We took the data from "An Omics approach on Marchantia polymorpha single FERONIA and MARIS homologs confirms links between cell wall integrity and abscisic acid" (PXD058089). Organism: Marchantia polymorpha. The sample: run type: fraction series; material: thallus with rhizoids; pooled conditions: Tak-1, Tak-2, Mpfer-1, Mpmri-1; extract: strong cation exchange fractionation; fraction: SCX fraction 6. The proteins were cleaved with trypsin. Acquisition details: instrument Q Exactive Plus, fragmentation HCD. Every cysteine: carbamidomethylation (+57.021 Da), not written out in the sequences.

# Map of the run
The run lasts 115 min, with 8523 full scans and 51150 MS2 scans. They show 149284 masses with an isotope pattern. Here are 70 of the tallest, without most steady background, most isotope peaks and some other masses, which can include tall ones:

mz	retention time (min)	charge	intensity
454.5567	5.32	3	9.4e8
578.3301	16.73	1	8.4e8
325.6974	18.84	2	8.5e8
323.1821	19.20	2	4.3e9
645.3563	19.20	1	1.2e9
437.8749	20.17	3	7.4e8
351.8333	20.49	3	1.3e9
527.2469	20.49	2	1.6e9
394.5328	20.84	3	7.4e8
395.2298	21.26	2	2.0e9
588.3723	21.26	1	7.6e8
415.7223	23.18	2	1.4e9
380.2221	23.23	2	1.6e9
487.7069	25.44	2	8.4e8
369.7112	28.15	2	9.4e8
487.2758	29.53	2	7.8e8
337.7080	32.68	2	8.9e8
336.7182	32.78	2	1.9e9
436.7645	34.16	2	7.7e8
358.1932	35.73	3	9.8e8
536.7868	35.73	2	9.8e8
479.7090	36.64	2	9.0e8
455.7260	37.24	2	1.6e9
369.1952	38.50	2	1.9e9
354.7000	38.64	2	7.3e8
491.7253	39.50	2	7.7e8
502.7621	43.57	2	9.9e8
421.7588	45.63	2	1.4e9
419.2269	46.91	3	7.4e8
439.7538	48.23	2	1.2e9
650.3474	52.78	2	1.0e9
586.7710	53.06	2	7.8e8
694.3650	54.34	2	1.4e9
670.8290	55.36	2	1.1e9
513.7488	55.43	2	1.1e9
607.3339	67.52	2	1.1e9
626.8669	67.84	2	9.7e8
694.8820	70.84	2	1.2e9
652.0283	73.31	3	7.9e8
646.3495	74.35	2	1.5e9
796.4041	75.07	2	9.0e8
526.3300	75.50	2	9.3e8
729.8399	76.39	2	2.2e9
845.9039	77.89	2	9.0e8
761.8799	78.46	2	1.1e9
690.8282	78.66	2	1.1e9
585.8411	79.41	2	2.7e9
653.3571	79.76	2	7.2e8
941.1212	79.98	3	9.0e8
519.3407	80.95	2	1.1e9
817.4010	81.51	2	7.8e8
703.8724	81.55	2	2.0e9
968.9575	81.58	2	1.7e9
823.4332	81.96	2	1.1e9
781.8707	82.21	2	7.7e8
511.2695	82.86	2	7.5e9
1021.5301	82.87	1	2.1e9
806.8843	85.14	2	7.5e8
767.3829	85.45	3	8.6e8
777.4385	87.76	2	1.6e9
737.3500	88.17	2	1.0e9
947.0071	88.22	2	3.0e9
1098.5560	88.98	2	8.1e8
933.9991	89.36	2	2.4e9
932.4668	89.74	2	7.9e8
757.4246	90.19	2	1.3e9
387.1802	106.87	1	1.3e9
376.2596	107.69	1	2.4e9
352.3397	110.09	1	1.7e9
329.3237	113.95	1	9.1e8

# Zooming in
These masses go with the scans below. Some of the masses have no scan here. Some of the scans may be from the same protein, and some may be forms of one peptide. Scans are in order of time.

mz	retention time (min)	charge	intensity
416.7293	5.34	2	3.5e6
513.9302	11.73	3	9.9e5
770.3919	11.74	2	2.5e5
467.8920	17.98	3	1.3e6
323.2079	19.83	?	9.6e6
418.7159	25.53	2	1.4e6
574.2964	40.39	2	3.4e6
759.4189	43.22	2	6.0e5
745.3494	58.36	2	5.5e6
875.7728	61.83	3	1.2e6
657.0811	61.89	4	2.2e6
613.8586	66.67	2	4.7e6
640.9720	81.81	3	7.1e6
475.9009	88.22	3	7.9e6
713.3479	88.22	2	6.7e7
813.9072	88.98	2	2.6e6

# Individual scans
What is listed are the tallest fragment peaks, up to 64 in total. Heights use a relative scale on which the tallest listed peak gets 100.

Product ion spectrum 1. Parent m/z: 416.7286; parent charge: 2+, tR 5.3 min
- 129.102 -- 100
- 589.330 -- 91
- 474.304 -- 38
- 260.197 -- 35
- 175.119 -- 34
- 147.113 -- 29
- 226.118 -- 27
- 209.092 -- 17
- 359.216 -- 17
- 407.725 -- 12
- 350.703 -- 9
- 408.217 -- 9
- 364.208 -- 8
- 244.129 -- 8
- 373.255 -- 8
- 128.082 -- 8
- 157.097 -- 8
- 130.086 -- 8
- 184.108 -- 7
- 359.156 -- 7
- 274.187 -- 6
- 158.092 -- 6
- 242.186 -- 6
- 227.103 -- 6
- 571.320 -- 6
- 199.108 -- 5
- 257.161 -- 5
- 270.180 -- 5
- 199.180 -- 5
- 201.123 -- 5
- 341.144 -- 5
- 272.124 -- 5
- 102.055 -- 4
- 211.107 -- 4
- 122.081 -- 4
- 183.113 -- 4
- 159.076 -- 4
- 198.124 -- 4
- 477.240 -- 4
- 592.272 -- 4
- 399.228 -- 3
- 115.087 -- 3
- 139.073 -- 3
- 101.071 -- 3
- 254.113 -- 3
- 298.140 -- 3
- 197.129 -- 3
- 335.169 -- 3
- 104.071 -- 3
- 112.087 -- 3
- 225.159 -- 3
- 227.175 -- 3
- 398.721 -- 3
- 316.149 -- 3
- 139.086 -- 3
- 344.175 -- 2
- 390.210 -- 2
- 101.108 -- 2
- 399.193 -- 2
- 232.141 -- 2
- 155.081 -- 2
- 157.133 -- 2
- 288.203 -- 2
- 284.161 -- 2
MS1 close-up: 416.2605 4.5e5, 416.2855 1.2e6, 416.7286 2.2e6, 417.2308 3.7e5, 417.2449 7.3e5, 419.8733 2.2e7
Peptide: DKDTVVR
Assignment confidence: 99%
Next best: none found
Protein: Uncharacterized protein (AXG93_1615s1530, A0A176VUM5)
Fragment ions: {"175.119": "y1 +R", "274.187": "y2 +V", "373.255": "y3 +V", "474.304": "y4 +T", "589.330": "y5 +D", "359.216": "y6^2 +K", "244.129": "b2 +DK", "359.156": "b3 +D", "158.092": "y1-17", "257.161": "y2-17", "571.320": "y5-18", "350.703": "y6-17^2", "226.118": "b2-18", "227.103": "b2-17", "341.144": "b3-18", "407.725": "parent-18^2", "408.217": "parent-17^2", "183.113": "TV-18 internal", "201.123": "TV internal", "298.140": "DTV-18 internal", "316.149": "DTV internal", "101.108": "imm. K", "112.087": "imm. R-17"}

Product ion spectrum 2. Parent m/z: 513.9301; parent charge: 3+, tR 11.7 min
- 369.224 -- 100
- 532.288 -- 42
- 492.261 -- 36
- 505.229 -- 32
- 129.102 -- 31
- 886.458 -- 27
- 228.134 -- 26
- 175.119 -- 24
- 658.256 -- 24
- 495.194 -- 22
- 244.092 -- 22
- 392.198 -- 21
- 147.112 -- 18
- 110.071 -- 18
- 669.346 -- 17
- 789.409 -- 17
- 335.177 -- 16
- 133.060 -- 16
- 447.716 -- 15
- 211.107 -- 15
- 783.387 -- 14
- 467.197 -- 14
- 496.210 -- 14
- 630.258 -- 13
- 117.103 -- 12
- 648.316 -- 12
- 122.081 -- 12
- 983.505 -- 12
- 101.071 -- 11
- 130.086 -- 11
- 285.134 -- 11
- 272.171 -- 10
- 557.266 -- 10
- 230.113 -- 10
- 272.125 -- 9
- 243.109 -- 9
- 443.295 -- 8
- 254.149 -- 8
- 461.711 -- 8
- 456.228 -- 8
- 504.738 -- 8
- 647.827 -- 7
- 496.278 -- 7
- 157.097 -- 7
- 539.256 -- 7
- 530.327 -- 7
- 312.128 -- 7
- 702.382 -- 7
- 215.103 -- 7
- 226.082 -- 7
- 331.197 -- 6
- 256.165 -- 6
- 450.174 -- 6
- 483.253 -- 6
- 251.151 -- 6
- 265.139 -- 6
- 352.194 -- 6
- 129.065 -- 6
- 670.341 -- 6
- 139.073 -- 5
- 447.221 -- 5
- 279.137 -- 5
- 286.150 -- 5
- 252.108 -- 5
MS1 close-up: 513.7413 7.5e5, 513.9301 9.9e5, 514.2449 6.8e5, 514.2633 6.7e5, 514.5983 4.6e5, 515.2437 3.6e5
Peptide: VQQNSPPSGDSPAKK
Assignment confidence: 99%
Next best: none found
Protein: GUN4-like domain-containing protein (Mp_6g06740, A0AAF6BP93)
Fragment ions: {"147.112": "y1 +K", "443.295": "y4 +PAK", "530.327": "y5 +S", "702.382": "y7 +GD", "789.409": "y8 +S", "886.458": "y9 +P", "983.505": "y10 +P", "492.261": "y10^2", "228.134": "b2 +VQ", "557.266": "b5 +QNS", "129.102": "y1-18", "130.086": "y1-17", "483.253": "y10-18^2", "647.827": "y13-18^2", "648.316": "y13-17^2", "211.107": "b2-17", "539.256": "b5-18", "101.071": "imm. Q"}
Probably mixed in: DQNHYPPR, charge 2, m/z 513.74; its peaks: y1 175.119, b2 244.092, y2 272.171, y3 369.224, b4 495.194, y4 532.288, b5 658.256, y5 669.346, y6 783.387

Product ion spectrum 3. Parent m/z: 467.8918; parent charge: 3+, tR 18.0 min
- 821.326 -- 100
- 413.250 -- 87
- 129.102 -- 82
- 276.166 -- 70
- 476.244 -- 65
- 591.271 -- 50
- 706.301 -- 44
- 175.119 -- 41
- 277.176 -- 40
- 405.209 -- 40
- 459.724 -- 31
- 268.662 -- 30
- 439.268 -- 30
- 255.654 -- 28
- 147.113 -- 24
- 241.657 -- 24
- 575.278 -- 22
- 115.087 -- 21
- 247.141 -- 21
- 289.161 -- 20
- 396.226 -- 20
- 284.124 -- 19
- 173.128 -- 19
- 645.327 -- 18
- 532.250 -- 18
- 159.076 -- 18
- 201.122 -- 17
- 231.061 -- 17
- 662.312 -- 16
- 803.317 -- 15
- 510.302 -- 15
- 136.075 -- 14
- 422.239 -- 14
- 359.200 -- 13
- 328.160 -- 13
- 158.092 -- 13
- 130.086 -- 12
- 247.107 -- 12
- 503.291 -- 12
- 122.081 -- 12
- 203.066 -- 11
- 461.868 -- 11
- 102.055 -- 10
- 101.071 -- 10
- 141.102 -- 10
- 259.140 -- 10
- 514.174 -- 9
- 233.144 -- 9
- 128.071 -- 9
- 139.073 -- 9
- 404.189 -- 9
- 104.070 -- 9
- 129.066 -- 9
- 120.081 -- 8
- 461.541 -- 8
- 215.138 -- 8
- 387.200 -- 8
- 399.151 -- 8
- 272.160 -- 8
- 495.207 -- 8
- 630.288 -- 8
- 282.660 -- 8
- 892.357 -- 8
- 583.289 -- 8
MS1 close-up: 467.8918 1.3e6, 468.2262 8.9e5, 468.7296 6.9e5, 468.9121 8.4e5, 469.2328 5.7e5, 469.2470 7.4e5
Peptide: LKGNPADDDAETR
Assignment confidence: 98%
Next best: none found
Protein: Uncharacterized protein (AXG93_1615s1530, A0A176VUM5)
Fragment ions: {"175.119": "y1 +R", "276.166": "y2 +T", "405.209": "y3 +E", "476.244": "y4 +A", "591.271": "y5 +D", "706.301": "y6 +D", "821.326": "y7 +D", "892.357": "y8 +A", "495.207": "y9^2 +P", "413.250": "b4", "510.302": "b5 +P", "255.654": "b5^2", "158.092": "y1-17", "259.140": "y2-17", "387.200": "y3-18", "803.317": "y7-18", "141.102": "b3-18^2", "396.226": "b4-17", "247.141": "b5-17^2", "282.660": "b6-17^2", "203.066": "DD-28 internal", "231.061": "DD internal", "284.124": "PAD internal", "399.151": "PADD internal", "514.174": "PADDD internal", "102.055": "imm. E"}

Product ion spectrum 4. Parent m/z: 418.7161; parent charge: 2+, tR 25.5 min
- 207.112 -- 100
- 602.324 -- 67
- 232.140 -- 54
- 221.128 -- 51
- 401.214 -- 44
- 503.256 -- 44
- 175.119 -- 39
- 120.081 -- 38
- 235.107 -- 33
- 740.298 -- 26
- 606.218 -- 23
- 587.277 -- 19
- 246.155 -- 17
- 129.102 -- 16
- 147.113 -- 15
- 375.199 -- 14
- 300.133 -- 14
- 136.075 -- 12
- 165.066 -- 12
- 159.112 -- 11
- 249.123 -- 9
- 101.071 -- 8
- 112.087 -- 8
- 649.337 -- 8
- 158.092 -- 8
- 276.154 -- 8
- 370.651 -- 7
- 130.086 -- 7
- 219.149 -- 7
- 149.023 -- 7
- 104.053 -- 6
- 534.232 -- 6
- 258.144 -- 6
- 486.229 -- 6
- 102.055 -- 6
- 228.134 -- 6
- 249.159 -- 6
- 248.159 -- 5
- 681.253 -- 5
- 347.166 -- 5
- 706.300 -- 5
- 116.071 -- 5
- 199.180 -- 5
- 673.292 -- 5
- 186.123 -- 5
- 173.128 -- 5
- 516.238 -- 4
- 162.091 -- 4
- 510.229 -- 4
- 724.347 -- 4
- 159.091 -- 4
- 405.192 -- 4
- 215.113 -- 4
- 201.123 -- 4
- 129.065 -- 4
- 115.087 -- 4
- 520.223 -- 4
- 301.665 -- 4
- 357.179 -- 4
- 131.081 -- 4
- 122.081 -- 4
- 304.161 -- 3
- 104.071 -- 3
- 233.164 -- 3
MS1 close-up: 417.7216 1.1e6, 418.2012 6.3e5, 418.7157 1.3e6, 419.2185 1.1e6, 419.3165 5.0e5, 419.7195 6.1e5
Peptide: SFVQEAR
Assignment confidence: 99%
Next best: none found
Protein: Uncharacterized protein (AXG93_1615s1530, A0A176VUM5)
Fragment ions: {"175.119": "y1 +R", "246.155": "y2 +A", "375.199": "y3 +E", "503.256": "y4 +Q", "602.324": "y5 +V", "301.665": "y5^2", "235.107": "b2 +SF", "158.092": "y1-17", "486.229": "y4-17", "207.112": "a2", "228.134": "VQ internal", "357.179": "VQE internal", "101.071": "imm. Q", "102.055": "imm. E", "112.087": "imm. R-17", "120.081": "imm. F"}

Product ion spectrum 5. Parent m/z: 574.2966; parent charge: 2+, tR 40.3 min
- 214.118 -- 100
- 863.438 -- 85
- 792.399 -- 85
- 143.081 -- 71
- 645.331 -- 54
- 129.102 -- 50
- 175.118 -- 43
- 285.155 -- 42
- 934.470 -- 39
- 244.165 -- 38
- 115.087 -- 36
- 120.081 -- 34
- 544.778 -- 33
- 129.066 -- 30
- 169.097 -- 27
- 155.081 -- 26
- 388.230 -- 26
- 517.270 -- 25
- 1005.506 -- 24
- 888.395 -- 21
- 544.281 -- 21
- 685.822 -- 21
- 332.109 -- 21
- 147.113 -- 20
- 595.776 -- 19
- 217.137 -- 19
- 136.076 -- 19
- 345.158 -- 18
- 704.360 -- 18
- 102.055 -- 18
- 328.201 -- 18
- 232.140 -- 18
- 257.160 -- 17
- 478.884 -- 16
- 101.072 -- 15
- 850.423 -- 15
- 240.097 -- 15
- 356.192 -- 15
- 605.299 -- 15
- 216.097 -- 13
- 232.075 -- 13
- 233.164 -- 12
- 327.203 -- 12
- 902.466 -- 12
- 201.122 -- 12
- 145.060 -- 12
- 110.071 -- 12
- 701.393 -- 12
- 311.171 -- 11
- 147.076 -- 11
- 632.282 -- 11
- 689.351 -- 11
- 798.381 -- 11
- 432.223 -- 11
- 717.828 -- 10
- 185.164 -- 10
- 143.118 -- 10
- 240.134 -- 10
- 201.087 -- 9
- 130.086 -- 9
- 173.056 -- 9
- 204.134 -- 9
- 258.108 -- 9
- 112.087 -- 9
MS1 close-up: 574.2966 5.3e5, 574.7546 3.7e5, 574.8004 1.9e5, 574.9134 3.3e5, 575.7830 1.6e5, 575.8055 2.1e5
Peptide: AAAAAFQEGVGR
Assignment confidence: 99%
Next best: none found
Protein: Uncharacterized protein (AXG93_1615s1530, A0A176VUM5)
Fragment ions: {"175.118": "y1 +R", "232.140": "y2 +G", "388.230": "y4 +GV", "517.270": "y5 +E", "645.331": "y6 +Q", "792.399": "y7 +F", "863.438": "y8 +A", "432.223": "y8^2", "934.470": "y9 +A", "1005.506": "y10 +A", "143.081": "b2 +AA", "214.118": "b3 +A", "285.155": "b4 +A", "356.192": "b5 +A", "115.087": "a2", "257.160": "a4", "240.097": "QE-18 internal", "258.108": "QE internal", "101.072": "imm. Q", "102.055": "imm. E", "112.087": "imm. R-17", "120.081": "imm. F"}

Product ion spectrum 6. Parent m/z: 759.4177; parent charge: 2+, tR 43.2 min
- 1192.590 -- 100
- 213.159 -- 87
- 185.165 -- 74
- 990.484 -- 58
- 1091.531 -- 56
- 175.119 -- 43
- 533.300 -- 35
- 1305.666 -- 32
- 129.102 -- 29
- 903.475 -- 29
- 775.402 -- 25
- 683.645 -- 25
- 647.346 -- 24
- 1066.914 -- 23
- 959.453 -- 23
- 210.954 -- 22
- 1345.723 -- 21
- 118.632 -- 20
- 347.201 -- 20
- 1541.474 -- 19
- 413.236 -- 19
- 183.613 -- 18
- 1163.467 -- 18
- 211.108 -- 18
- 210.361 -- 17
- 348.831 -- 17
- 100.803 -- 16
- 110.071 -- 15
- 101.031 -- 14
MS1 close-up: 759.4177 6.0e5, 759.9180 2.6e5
Peptide: VIITTSQQNSVATR
Assignment confidence: 99%
Next best: none found
Protein: Brix domain-containing protein (AXG93_3309s1420, A0A176W6F4)
Fragment ions: {"175.119": "y1 +R", "347.201": "y3 +AT", "533.300": "y5 +SV", "647.346": "y6 +N", "775.402": "y7 +Q", "903.475": "y8 +Q", "990.484": "y9 +S", "1091.531": "y10 +T", "1192.590": "y11 +T", "1305.666": "y12 +I", "213.159": "b2 +VI", "185.165": "a2"}

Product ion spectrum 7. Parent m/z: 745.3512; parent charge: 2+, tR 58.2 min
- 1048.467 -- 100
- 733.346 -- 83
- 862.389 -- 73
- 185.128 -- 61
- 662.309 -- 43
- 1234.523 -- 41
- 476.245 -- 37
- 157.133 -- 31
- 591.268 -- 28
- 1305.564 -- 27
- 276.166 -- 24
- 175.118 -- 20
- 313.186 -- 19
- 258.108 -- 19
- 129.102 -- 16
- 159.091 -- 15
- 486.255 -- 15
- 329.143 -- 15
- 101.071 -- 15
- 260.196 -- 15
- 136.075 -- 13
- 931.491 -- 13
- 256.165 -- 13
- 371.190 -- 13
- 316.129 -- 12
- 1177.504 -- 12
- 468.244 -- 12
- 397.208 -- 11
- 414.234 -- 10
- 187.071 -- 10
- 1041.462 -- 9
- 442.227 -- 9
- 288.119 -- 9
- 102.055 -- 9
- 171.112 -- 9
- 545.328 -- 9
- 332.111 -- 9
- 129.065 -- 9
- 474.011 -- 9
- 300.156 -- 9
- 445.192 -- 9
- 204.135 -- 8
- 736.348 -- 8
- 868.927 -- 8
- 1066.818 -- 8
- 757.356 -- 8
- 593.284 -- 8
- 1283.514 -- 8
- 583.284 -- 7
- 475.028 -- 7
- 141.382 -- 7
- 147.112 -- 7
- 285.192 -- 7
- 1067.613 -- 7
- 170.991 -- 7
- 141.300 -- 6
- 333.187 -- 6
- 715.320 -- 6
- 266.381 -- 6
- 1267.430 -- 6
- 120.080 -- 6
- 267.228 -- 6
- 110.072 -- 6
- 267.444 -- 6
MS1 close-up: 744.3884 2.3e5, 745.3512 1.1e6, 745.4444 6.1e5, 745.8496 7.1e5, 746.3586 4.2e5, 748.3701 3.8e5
Peptide: LAAGEWEAADAETR
Assignment confidence: 99%
Next best: none found
Protein: GUN4-like domain-containing protein (Mp_6g06740, A0AAF6BP93)
Fragment ions: {"175.118": "y1 +R", "276.166": "y2 +T", "476.245": "y4 +AE", "591.268": "y5 +D", "662.309": "y6 +A", "733.346": "y7 +A", "862.389": "y8 +E", "1048.467": "y9 +W", "1177.504": "y10 +E", "1234.523": "y11 +G", "1305.564": "y12 +A", "185.128": "b2 +LA", "256.165": "b3 +A", "313.186": "b4 +G", "442.227": "b5 +E", "757.356": "b7 +WE", "157.133": "a2", "285.192": "a4", "414.234": "a5", "736.348": "parent-18^2", "101.071": "AG-28 internal", "129.065": "AG internal", "187.071": "GE internal", "258.108": "AGE internal", "316.129": "EW internal", "329.143": "AAGE internal", "102.055": "imm. E", "159.091": "imm. W"}

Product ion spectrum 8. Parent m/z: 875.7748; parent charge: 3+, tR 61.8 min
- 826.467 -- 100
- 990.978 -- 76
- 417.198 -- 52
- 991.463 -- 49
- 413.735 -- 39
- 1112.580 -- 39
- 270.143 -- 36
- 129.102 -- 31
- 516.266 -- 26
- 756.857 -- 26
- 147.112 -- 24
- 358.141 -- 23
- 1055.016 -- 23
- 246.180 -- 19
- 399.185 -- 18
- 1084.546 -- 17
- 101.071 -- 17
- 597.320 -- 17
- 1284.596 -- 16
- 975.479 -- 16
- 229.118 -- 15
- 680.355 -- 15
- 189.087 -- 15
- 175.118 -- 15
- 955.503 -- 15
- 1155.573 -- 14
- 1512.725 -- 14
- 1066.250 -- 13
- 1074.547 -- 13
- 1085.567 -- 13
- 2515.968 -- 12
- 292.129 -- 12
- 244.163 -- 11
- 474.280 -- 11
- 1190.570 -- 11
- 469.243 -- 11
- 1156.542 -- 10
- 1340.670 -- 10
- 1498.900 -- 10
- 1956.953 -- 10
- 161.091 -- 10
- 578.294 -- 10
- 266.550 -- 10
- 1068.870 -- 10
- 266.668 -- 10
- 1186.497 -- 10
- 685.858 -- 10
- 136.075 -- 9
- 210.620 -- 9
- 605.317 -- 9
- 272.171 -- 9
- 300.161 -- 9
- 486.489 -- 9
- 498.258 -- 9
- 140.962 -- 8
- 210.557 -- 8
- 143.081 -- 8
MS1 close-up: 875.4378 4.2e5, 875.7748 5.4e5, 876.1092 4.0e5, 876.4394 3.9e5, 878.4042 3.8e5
Peptide: STVEVKPIEEPMEAEEPPKEEVK selected as M+1
Assignment confidence: 99%
Next best: none found
Protein: DEK-C domain-containing protein (AXG93_2958s1190, A0A176VFR9)
Fragment ions: {"147.112": "y1 +K", "246.180": "y2 +V", "826.467": "y7", "413.735": "y7^2", "955.503": "y8 +E", "1084.546": "y9 +E", "1155.573": "y10 +A", "578.294": "y10^2", "1512.725": "y13 +PME", "756.857": "y13^2", "990.978": "y17^2", "1055.016": "y18^2 +K", "189.087": "b2 +ST", "417.198": "b4 +VE", "516.266": "b5 +V", "1112.580": "b10", "605.317": "b11^2 +P", "1340.670": "b12 +M", "129.102": "y1-18", "270.143": "b3-18", "399.185": "b4-18", "498.258": "b5-18", "161.091": "a2", "229.118": "VE internal", "358.141": "EPM internal", "680.355": "PPKEEV internal"}

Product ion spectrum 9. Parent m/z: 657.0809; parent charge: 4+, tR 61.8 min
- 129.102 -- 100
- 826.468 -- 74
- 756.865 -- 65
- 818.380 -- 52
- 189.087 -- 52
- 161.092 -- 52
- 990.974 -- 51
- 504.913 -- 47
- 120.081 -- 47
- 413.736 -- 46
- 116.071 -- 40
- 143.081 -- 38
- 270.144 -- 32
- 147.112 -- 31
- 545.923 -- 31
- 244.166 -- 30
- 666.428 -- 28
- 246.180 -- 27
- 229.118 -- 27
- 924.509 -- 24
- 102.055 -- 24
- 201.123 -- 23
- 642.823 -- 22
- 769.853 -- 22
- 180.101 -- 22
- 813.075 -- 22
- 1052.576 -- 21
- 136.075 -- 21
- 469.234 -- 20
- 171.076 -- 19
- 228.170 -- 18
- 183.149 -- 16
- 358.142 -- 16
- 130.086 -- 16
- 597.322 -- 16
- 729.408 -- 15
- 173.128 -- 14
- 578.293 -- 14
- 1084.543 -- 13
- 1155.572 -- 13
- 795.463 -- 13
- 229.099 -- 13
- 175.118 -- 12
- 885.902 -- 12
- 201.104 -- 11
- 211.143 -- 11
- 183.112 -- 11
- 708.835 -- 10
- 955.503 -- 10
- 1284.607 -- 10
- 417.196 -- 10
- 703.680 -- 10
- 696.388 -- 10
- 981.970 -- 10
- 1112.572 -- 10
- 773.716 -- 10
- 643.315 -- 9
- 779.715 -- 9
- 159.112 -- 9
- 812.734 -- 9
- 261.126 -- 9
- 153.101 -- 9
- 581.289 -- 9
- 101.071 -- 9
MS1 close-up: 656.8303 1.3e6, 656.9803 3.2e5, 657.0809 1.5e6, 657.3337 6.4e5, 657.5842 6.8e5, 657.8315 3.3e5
Peptide: STVEVKPIEEPMEAEEPPKEEVK selected as M+1
Assignment confidence: 99%
Next best: none found
Protein: DEK-C domain-containing protein (AXG93_2958s1190, A0A176VFR9)
Fragment ions: {"147.112": "y1 +K", "246.180": "y2 +V", "729.408": "y6", "826.468": "y7 +P", "413.736": "y7^2", "955.503": "y8 +E", "1084.543": "y9 +E", "1155.572": "y10 +A", "578.293": "y10^2", "1284.607": "y11 +E", "642.823": "y11^2", "756.865": "y13^2 +PM", "504.913": "y13^3", "885.902": "y15^2 +EE", "990.974": "y17^2 +PI", "703.680": "y18^3 +K", "779.715": "y20^3 +EV", "812.734": "y21^3 +V", "189.087": "b2 +ST", "417.196": "b4 +VE", "1112.572": "b10", "129.102": "y1-18", "130.086": "y1-17", "228.170": "y2-18", "981.970": "y17-18^2", "171.076": "b2-18", "270.144": "b3-18", "161.092": "a2", "173.128": "TV-28 internal", "183.112": "TV-18 internal", "183.149": "PI-28 internal", "201.104": "PM-28 internal", "201.123": "TV internal", "211.143": "PI internal", "229.099": "PM internal", "229.118": "VE internal", "358.142": "EPM internal", "581.289": "PPKEE internal", "102.055": "imm. E", "813.075": "y21^3 iso1"}

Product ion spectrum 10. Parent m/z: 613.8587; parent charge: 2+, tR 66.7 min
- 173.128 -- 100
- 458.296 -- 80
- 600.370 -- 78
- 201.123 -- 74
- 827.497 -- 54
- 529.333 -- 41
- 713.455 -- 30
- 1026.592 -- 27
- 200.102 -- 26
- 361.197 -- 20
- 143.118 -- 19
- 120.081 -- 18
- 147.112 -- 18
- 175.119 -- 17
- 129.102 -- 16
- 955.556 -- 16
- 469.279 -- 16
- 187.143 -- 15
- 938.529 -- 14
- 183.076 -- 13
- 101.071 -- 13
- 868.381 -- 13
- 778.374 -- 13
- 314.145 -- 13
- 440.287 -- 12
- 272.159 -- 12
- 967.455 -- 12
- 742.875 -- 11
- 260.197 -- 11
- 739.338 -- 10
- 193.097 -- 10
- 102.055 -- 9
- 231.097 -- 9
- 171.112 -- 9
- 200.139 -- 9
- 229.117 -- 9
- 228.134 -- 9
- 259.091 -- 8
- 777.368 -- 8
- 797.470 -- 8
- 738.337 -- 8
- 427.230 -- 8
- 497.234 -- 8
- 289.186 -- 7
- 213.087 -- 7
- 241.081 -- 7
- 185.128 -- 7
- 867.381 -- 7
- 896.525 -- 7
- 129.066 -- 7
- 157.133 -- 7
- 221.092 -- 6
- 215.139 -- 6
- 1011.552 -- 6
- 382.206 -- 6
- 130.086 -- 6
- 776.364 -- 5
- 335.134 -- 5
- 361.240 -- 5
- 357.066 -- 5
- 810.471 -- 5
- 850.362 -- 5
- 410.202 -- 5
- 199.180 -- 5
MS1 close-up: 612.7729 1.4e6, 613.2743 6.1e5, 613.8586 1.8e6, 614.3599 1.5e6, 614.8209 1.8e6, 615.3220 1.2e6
Peptide: SLAQNLAAPTLK
Assignment confidence: 99%
Next best: none found
Protein: Uncharacterized protein (AXG93_1615s1530, A0A176VUM5)
Fragment ions: {"147.112": "y1 +K", "260.197": "y2 +L", "361.240": "y3 +T", "458.296": "y4 +P", "529.333": "y5 +A", "600.370": "y6 +A", "713.455": "y7 +L", "827.497": "y8 +N", "955.556": "y9 +Q", "1026.592": "y10 +A", "201.123": "b2 +SL", "272.159": "b3 +A", "129.102": "y1-18", "130.086": "y1-17", "440.287": "y4-18", "810.471": "y8-17", "938.529": "y9-17", "469.279": "y9-18^2", "382.206": "b4-18", "497.234": "b5-17", "173.128": "a2", "157.133": "LA-28 internal", "185.128": "LA internal", "187.143": "TL-28 internal", "200.102": "AQ internal", "200.139": "NL-28 internal", "215.139": "TL internal", "228.134": "NL internal", "314.145": "AQN internal", "427.230": "LAQN internal", "101.071": "imm. Q"}

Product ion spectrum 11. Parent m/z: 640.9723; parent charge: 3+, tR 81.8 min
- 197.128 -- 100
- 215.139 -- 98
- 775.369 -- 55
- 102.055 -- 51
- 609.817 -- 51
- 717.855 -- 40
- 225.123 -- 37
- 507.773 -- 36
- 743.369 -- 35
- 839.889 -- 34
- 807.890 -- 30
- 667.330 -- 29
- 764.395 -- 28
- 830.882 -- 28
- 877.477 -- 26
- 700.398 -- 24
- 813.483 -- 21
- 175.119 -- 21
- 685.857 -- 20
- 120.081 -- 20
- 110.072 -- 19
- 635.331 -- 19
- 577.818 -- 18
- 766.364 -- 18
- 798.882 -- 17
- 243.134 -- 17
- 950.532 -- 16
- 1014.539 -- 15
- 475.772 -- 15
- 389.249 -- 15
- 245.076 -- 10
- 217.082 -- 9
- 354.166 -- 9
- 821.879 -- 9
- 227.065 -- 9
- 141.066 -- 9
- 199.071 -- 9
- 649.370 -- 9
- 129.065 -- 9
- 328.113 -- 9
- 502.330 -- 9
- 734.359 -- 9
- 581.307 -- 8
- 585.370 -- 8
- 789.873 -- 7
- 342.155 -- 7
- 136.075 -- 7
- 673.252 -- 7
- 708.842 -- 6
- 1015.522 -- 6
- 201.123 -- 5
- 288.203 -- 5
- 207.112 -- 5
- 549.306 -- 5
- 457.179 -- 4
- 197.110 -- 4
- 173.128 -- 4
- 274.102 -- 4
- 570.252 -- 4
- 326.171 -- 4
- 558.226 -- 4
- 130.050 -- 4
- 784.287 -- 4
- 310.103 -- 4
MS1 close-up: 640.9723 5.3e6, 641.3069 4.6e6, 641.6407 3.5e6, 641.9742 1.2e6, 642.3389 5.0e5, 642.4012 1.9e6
Peptide: ELEDTDGFHIDM(+15.99)ITLR
Assignment confidence: 99%
Next best: none found
Protein: TPM domain-containing protein (AXG93_1842s1090, A0A176WGG9)
Fragment ions: {"175.119": "y1 +R", "288.203": "y2 +L", "389.249": "y3 +T", "502.330": "y4 +I", "649.370": "y5 +M(+15.99)", "764.395": "y6 +D", "877.477": "y7 +I", "1014.539": "y8 +H", "507.773": "y8^2", "581.307": "y9^2 +F", "609.817": "y10^2 +G", "667.330": "y11^2 +D", "717.855": "y12^2 +T", "775.369": "y13^2 +D", "839.889": "y14^2 +E", "243.134": "b2 +EL", "585.370": "y5-64", "700.398": "y6-64", "813.483": "y7-64", "475.772": "y8-64^2", "549.306": "y9-64^2", "577.818": "y10-64^2", "635.331": "y11-64^2", "685.857": "y12-64^2", "743.369": "y13-64^2", "766.364": "y13-18^2", "807.890": "y14-64^2", "830.882": "y14-18^2", "225.123": "b2-18", "354.166": "b3-18", "102.055": "a1", "215.139": "a2", "199.071": "DT-18 internal", "217.082": "DT internal", "227.065": "ED-18 internal", "245.076": "ED internal", "274.102": "TDG internal", "342.155": "GFH internal", "457.179": "DGFH internal", "110.072": "imm. H", "120.081": "imm. F"}

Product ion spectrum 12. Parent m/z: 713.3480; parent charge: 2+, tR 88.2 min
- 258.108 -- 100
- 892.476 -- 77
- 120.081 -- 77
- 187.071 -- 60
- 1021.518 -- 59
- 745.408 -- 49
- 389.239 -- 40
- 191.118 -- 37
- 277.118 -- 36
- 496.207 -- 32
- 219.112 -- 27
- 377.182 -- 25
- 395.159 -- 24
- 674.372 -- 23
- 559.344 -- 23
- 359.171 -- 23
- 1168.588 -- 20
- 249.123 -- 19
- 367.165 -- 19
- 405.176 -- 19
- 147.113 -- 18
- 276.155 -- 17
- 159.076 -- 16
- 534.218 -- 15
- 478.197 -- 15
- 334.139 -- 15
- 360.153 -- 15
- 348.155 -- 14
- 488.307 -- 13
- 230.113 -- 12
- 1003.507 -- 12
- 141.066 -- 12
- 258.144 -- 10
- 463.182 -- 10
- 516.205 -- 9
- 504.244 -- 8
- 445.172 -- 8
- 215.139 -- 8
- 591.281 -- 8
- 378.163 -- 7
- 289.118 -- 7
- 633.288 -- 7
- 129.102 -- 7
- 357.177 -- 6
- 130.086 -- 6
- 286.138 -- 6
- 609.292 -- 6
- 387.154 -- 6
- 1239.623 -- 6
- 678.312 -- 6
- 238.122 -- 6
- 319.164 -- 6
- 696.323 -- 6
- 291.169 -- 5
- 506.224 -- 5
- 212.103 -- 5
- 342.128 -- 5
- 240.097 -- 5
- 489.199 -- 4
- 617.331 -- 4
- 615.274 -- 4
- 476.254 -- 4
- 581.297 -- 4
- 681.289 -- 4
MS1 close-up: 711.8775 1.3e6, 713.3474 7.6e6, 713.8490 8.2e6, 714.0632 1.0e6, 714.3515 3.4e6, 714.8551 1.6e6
Peptide: ADAFEFADAVLEK
Assignment confidence: 99%
Next best: none found
Protein: TPM domain-containing protein (AXG93_1842s1090, A0A176WGG9)
Fragment ions: {"147.113": "y1 +K", "276.155": "y2 +E", "389.239": "y3 +L", "488.307": "y4 +V", "559.344": "y5 +A", "674.372": "y6 +D", "745.408": "y7 +A", "892.476": "y8 +F", "1021.518": "y9 +E", "1168.588": "y10 +F", "1239.623": "y11 +A", "187.071": "b2 +AD", "258.108": "b3 +A", "405.176": "b4 +F", "534.218": "b5 +E", "681.289": "b6 +F", "129.102": "y1-18", "130.086": "y1-17", "258.144": "y2-18", "1003.507": "y9-18", "240.097": "b3-18", "516.205": "b5-18", "159.076": "a2", "230.113": "a3", "377.182": "a4", "506.224": "a5", "191.118": "AF-28 internal", "219.112": "AF internal", "249.123": "FE-28 internal", "277.118": "FE internal", "286.138": "DAV internal", "334.139": "DAF internal", "348.155": "AFE internal", "357.177": "ADAV internal", "463.182": "DAFE internal", "120.081": "imm. F"}

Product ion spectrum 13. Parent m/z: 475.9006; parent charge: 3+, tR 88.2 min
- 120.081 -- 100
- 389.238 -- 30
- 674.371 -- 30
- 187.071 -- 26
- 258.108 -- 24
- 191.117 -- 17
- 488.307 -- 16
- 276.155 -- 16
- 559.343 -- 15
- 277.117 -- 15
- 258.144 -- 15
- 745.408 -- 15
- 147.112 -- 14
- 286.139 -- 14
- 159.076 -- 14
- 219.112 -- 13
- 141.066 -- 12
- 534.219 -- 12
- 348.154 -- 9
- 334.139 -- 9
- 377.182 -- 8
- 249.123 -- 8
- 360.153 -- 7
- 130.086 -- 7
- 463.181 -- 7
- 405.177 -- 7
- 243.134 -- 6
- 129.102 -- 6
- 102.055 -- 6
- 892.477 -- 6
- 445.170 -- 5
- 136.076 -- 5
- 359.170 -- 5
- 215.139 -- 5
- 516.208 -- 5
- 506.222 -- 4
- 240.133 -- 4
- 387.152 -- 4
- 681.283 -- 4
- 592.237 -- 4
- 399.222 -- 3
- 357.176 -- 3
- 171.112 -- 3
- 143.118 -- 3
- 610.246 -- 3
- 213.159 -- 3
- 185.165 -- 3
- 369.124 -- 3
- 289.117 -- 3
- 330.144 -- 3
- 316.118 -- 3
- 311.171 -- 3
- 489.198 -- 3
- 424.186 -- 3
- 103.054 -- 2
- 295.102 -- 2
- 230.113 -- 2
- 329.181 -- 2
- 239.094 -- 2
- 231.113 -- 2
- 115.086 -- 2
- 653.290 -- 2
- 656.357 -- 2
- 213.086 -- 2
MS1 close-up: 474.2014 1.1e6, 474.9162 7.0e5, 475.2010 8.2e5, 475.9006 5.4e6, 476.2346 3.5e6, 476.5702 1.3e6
The same neutral mass as scan 12, at another charge and at about the same time. Shared peaks include scan 12's y1, y2, y3, y4, y5, y6, y7 and y8.
Peptide: ADAFEFADAVLEK
Assignment confidence: 99%
Next best: none found
Protein: TPM domain-containing protein (AXG93_1842s1090, A0A176WGG9)
Fragment ions: {"147.112": "y1 +K", "276.155": "y2 +E", "389.238": "y3 +L", "488.307": "y4 +V", "559.343": "y5 +A", "674.371": "y6 +D", "745.408": "y7 +A", "892.477": "y8 +F", "187.071": "b2 +AD", "258.108": "b3 +A", "405.177": "b4 +F", "534.219": "b5 +E", "681.283": "b6 +F", "129.102": "y1-18", "130.086": "y1-17", "258.144": "y2-18", "656.357": "y6-18", "516.208": "b5-18", "159.076": "a2", "230.113": "a3", "377.182": "a4", "506.222": "a5", "653.290": "a6", "143.118": "AV-28 internal", "171.112": "AV internal", "185.165": "VL-28 internal", "191.117": "AF-28 internal", "213.159": "VL internal", "215.139": "LE-28 internal", "219.112": "AF internal", "243.134": "LE internal", "249.123": "FE-28 internal", "277.117": "FE internal", "286.139": "DAV internal", "330.144": "AFE-18 internal", "334.139": "DAF internal", "348.154": "AFE internal", "357.176": "ADAV internal", "399.222": "DAVL internal", "424.186": "FEF internal", "463.181": "DAFE internal", "102.055": "imm. E", "120.081": "imm. F"}

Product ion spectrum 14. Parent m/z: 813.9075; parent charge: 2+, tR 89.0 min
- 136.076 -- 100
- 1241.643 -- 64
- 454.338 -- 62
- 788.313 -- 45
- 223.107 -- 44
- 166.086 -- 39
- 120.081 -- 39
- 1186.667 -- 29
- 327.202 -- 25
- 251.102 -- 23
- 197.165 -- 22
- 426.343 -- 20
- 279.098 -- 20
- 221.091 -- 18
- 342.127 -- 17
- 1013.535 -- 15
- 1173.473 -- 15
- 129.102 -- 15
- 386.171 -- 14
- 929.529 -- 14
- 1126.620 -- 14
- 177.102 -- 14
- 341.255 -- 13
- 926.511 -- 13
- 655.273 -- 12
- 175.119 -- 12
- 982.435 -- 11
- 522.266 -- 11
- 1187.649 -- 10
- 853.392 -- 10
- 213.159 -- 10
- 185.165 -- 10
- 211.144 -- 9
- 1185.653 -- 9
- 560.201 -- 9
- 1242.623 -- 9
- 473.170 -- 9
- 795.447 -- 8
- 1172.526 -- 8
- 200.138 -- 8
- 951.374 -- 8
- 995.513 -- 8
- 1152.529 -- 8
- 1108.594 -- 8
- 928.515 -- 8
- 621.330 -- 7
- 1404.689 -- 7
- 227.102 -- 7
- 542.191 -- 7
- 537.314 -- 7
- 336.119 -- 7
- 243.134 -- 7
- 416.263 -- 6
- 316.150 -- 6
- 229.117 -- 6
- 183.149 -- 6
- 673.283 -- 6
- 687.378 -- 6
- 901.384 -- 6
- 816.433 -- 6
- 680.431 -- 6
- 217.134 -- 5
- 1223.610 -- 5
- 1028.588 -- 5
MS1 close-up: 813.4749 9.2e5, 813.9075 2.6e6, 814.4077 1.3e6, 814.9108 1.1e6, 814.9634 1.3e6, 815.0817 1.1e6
Peptide: KVLLPEDMSIDYGF
Assignment confidence: 99%
Next best: none found
Protein: GUN4-like domain-containing protein (Mp_6g06740, A0AAF6BP93)
Fragment ions: {"166.086": "y1 +F", "223.107": "y2 +G", "386.171": "y3 +Y", "1173.473": "y10", "341.255": "b3 +KVL", "454.338": "b4 +L", "680.431": "b6 +PE", "795.447": "b7 +D", "926.511": "b8 +M", "1013.535": "b9 +S", "1126.620": "b10 +I", "1241.643": "b11 +D", "621.330": "b11^2", "1404.689": "b12 +Y", "211.144": "b2-17", "995.513": "b9-18", "1108.594": "b10-18", "426.343": "a4", "185.165": "VL-28 internal", "213.159": "VL internal", "221.091": "YG internal", "227.102": "PE internal", "229.117": "ID internal", "251.102": "DY-28 internal", "279.098": "DY internal", "316.150": "SID internal", "336.119": "DYG internal", "342.127": "PED internal", "473.170": "PEDM internal", "560.201": "PEDMS internal", "673.283": "PEDMSI internal", "120.081": "imm. F", "136.076": "imm. Y"}

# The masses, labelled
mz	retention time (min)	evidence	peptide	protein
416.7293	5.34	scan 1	DKDTVVR	Uncharacterized protein (A0A176VUM5)
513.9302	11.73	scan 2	VQQNSPPSGDSPAKK	GUN4-like domain-containing protein (A0AAF6BP93)
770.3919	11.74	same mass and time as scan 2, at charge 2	VQQNSPPSGDSPAKK	GUN4-like domain-containing protein (A0AAF6BP93)
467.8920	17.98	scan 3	LKGNPADDDAETR	Uncharacterized protein (A0A176VUM5)
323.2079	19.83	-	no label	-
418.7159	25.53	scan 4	SFVQEAR	Uncharacterized protein (A0A176VUM5)
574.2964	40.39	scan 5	AAAAAFQEGVGR	Uncharacterized protein (A0A176VUM5)
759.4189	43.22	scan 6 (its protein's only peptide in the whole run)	VIITTSQQNSVATR	Brix domain-containing protein (A0A176W6F4) (rests on one peptide)
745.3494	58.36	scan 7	LAAGEWEAADAETR	GUN4-like domain-containing protein (A0AAF6BP93)
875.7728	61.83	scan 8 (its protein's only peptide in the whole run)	STVEVKPIEEPMEAEEPPKEEVK selected as M+1	DEK-C domain-containing protein (A0A176VFR9) (rests on one peptide)
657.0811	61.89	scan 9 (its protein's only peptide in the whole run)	STVEVKPIEEPMEAEEPPKEEVK selected as M+1	DEK-C domain-containing protein (A0A176VFR9) (rests on one peptide)
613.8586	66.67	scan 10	SLAQNLAAPTLK	Uncharacterized protein (A0A176VUM5)
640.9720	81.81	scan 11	ELEDTDGFHIDM(+15.99)ITLR	TPM domain-containing protein (A0A176WGG9)
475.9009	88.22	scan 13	ADAFEFADAVLEK	TPM domain-containing protein (A0A176WGG9)
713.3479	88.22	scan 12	ADAFEFADAVLEK	TPM domain-containing protein (A0A176WGG9)
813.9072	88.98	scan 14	KVLLPEDMSIDYGF	GUN4-like domain-containing protein (A0AAF6BP93)

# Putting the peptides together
- Scans 1, 3, 4, 5 and 10: 5 peptides of Uncharacterized protein (AXG93_1615s1530, A0A176VUM5). These scans cover residues 18-24, 334-345, 392-398, 530-541 and 806-818 of its 1320 residues.
- Scans 2, 7 and 14: 3 peptides of GUN4-like domain-containing protein (Mp_6g06740, A0AAF6BP93). These scans cover residues 73-86 and 241-268 of its 268 residues.
- Scans 11, 12 and 13: 2 peptides of TPM domain-containing protein (AXG93_1842s1090, A0A176WGG9). These scans cover residues 108-123 and 129-141 of its 272 residues.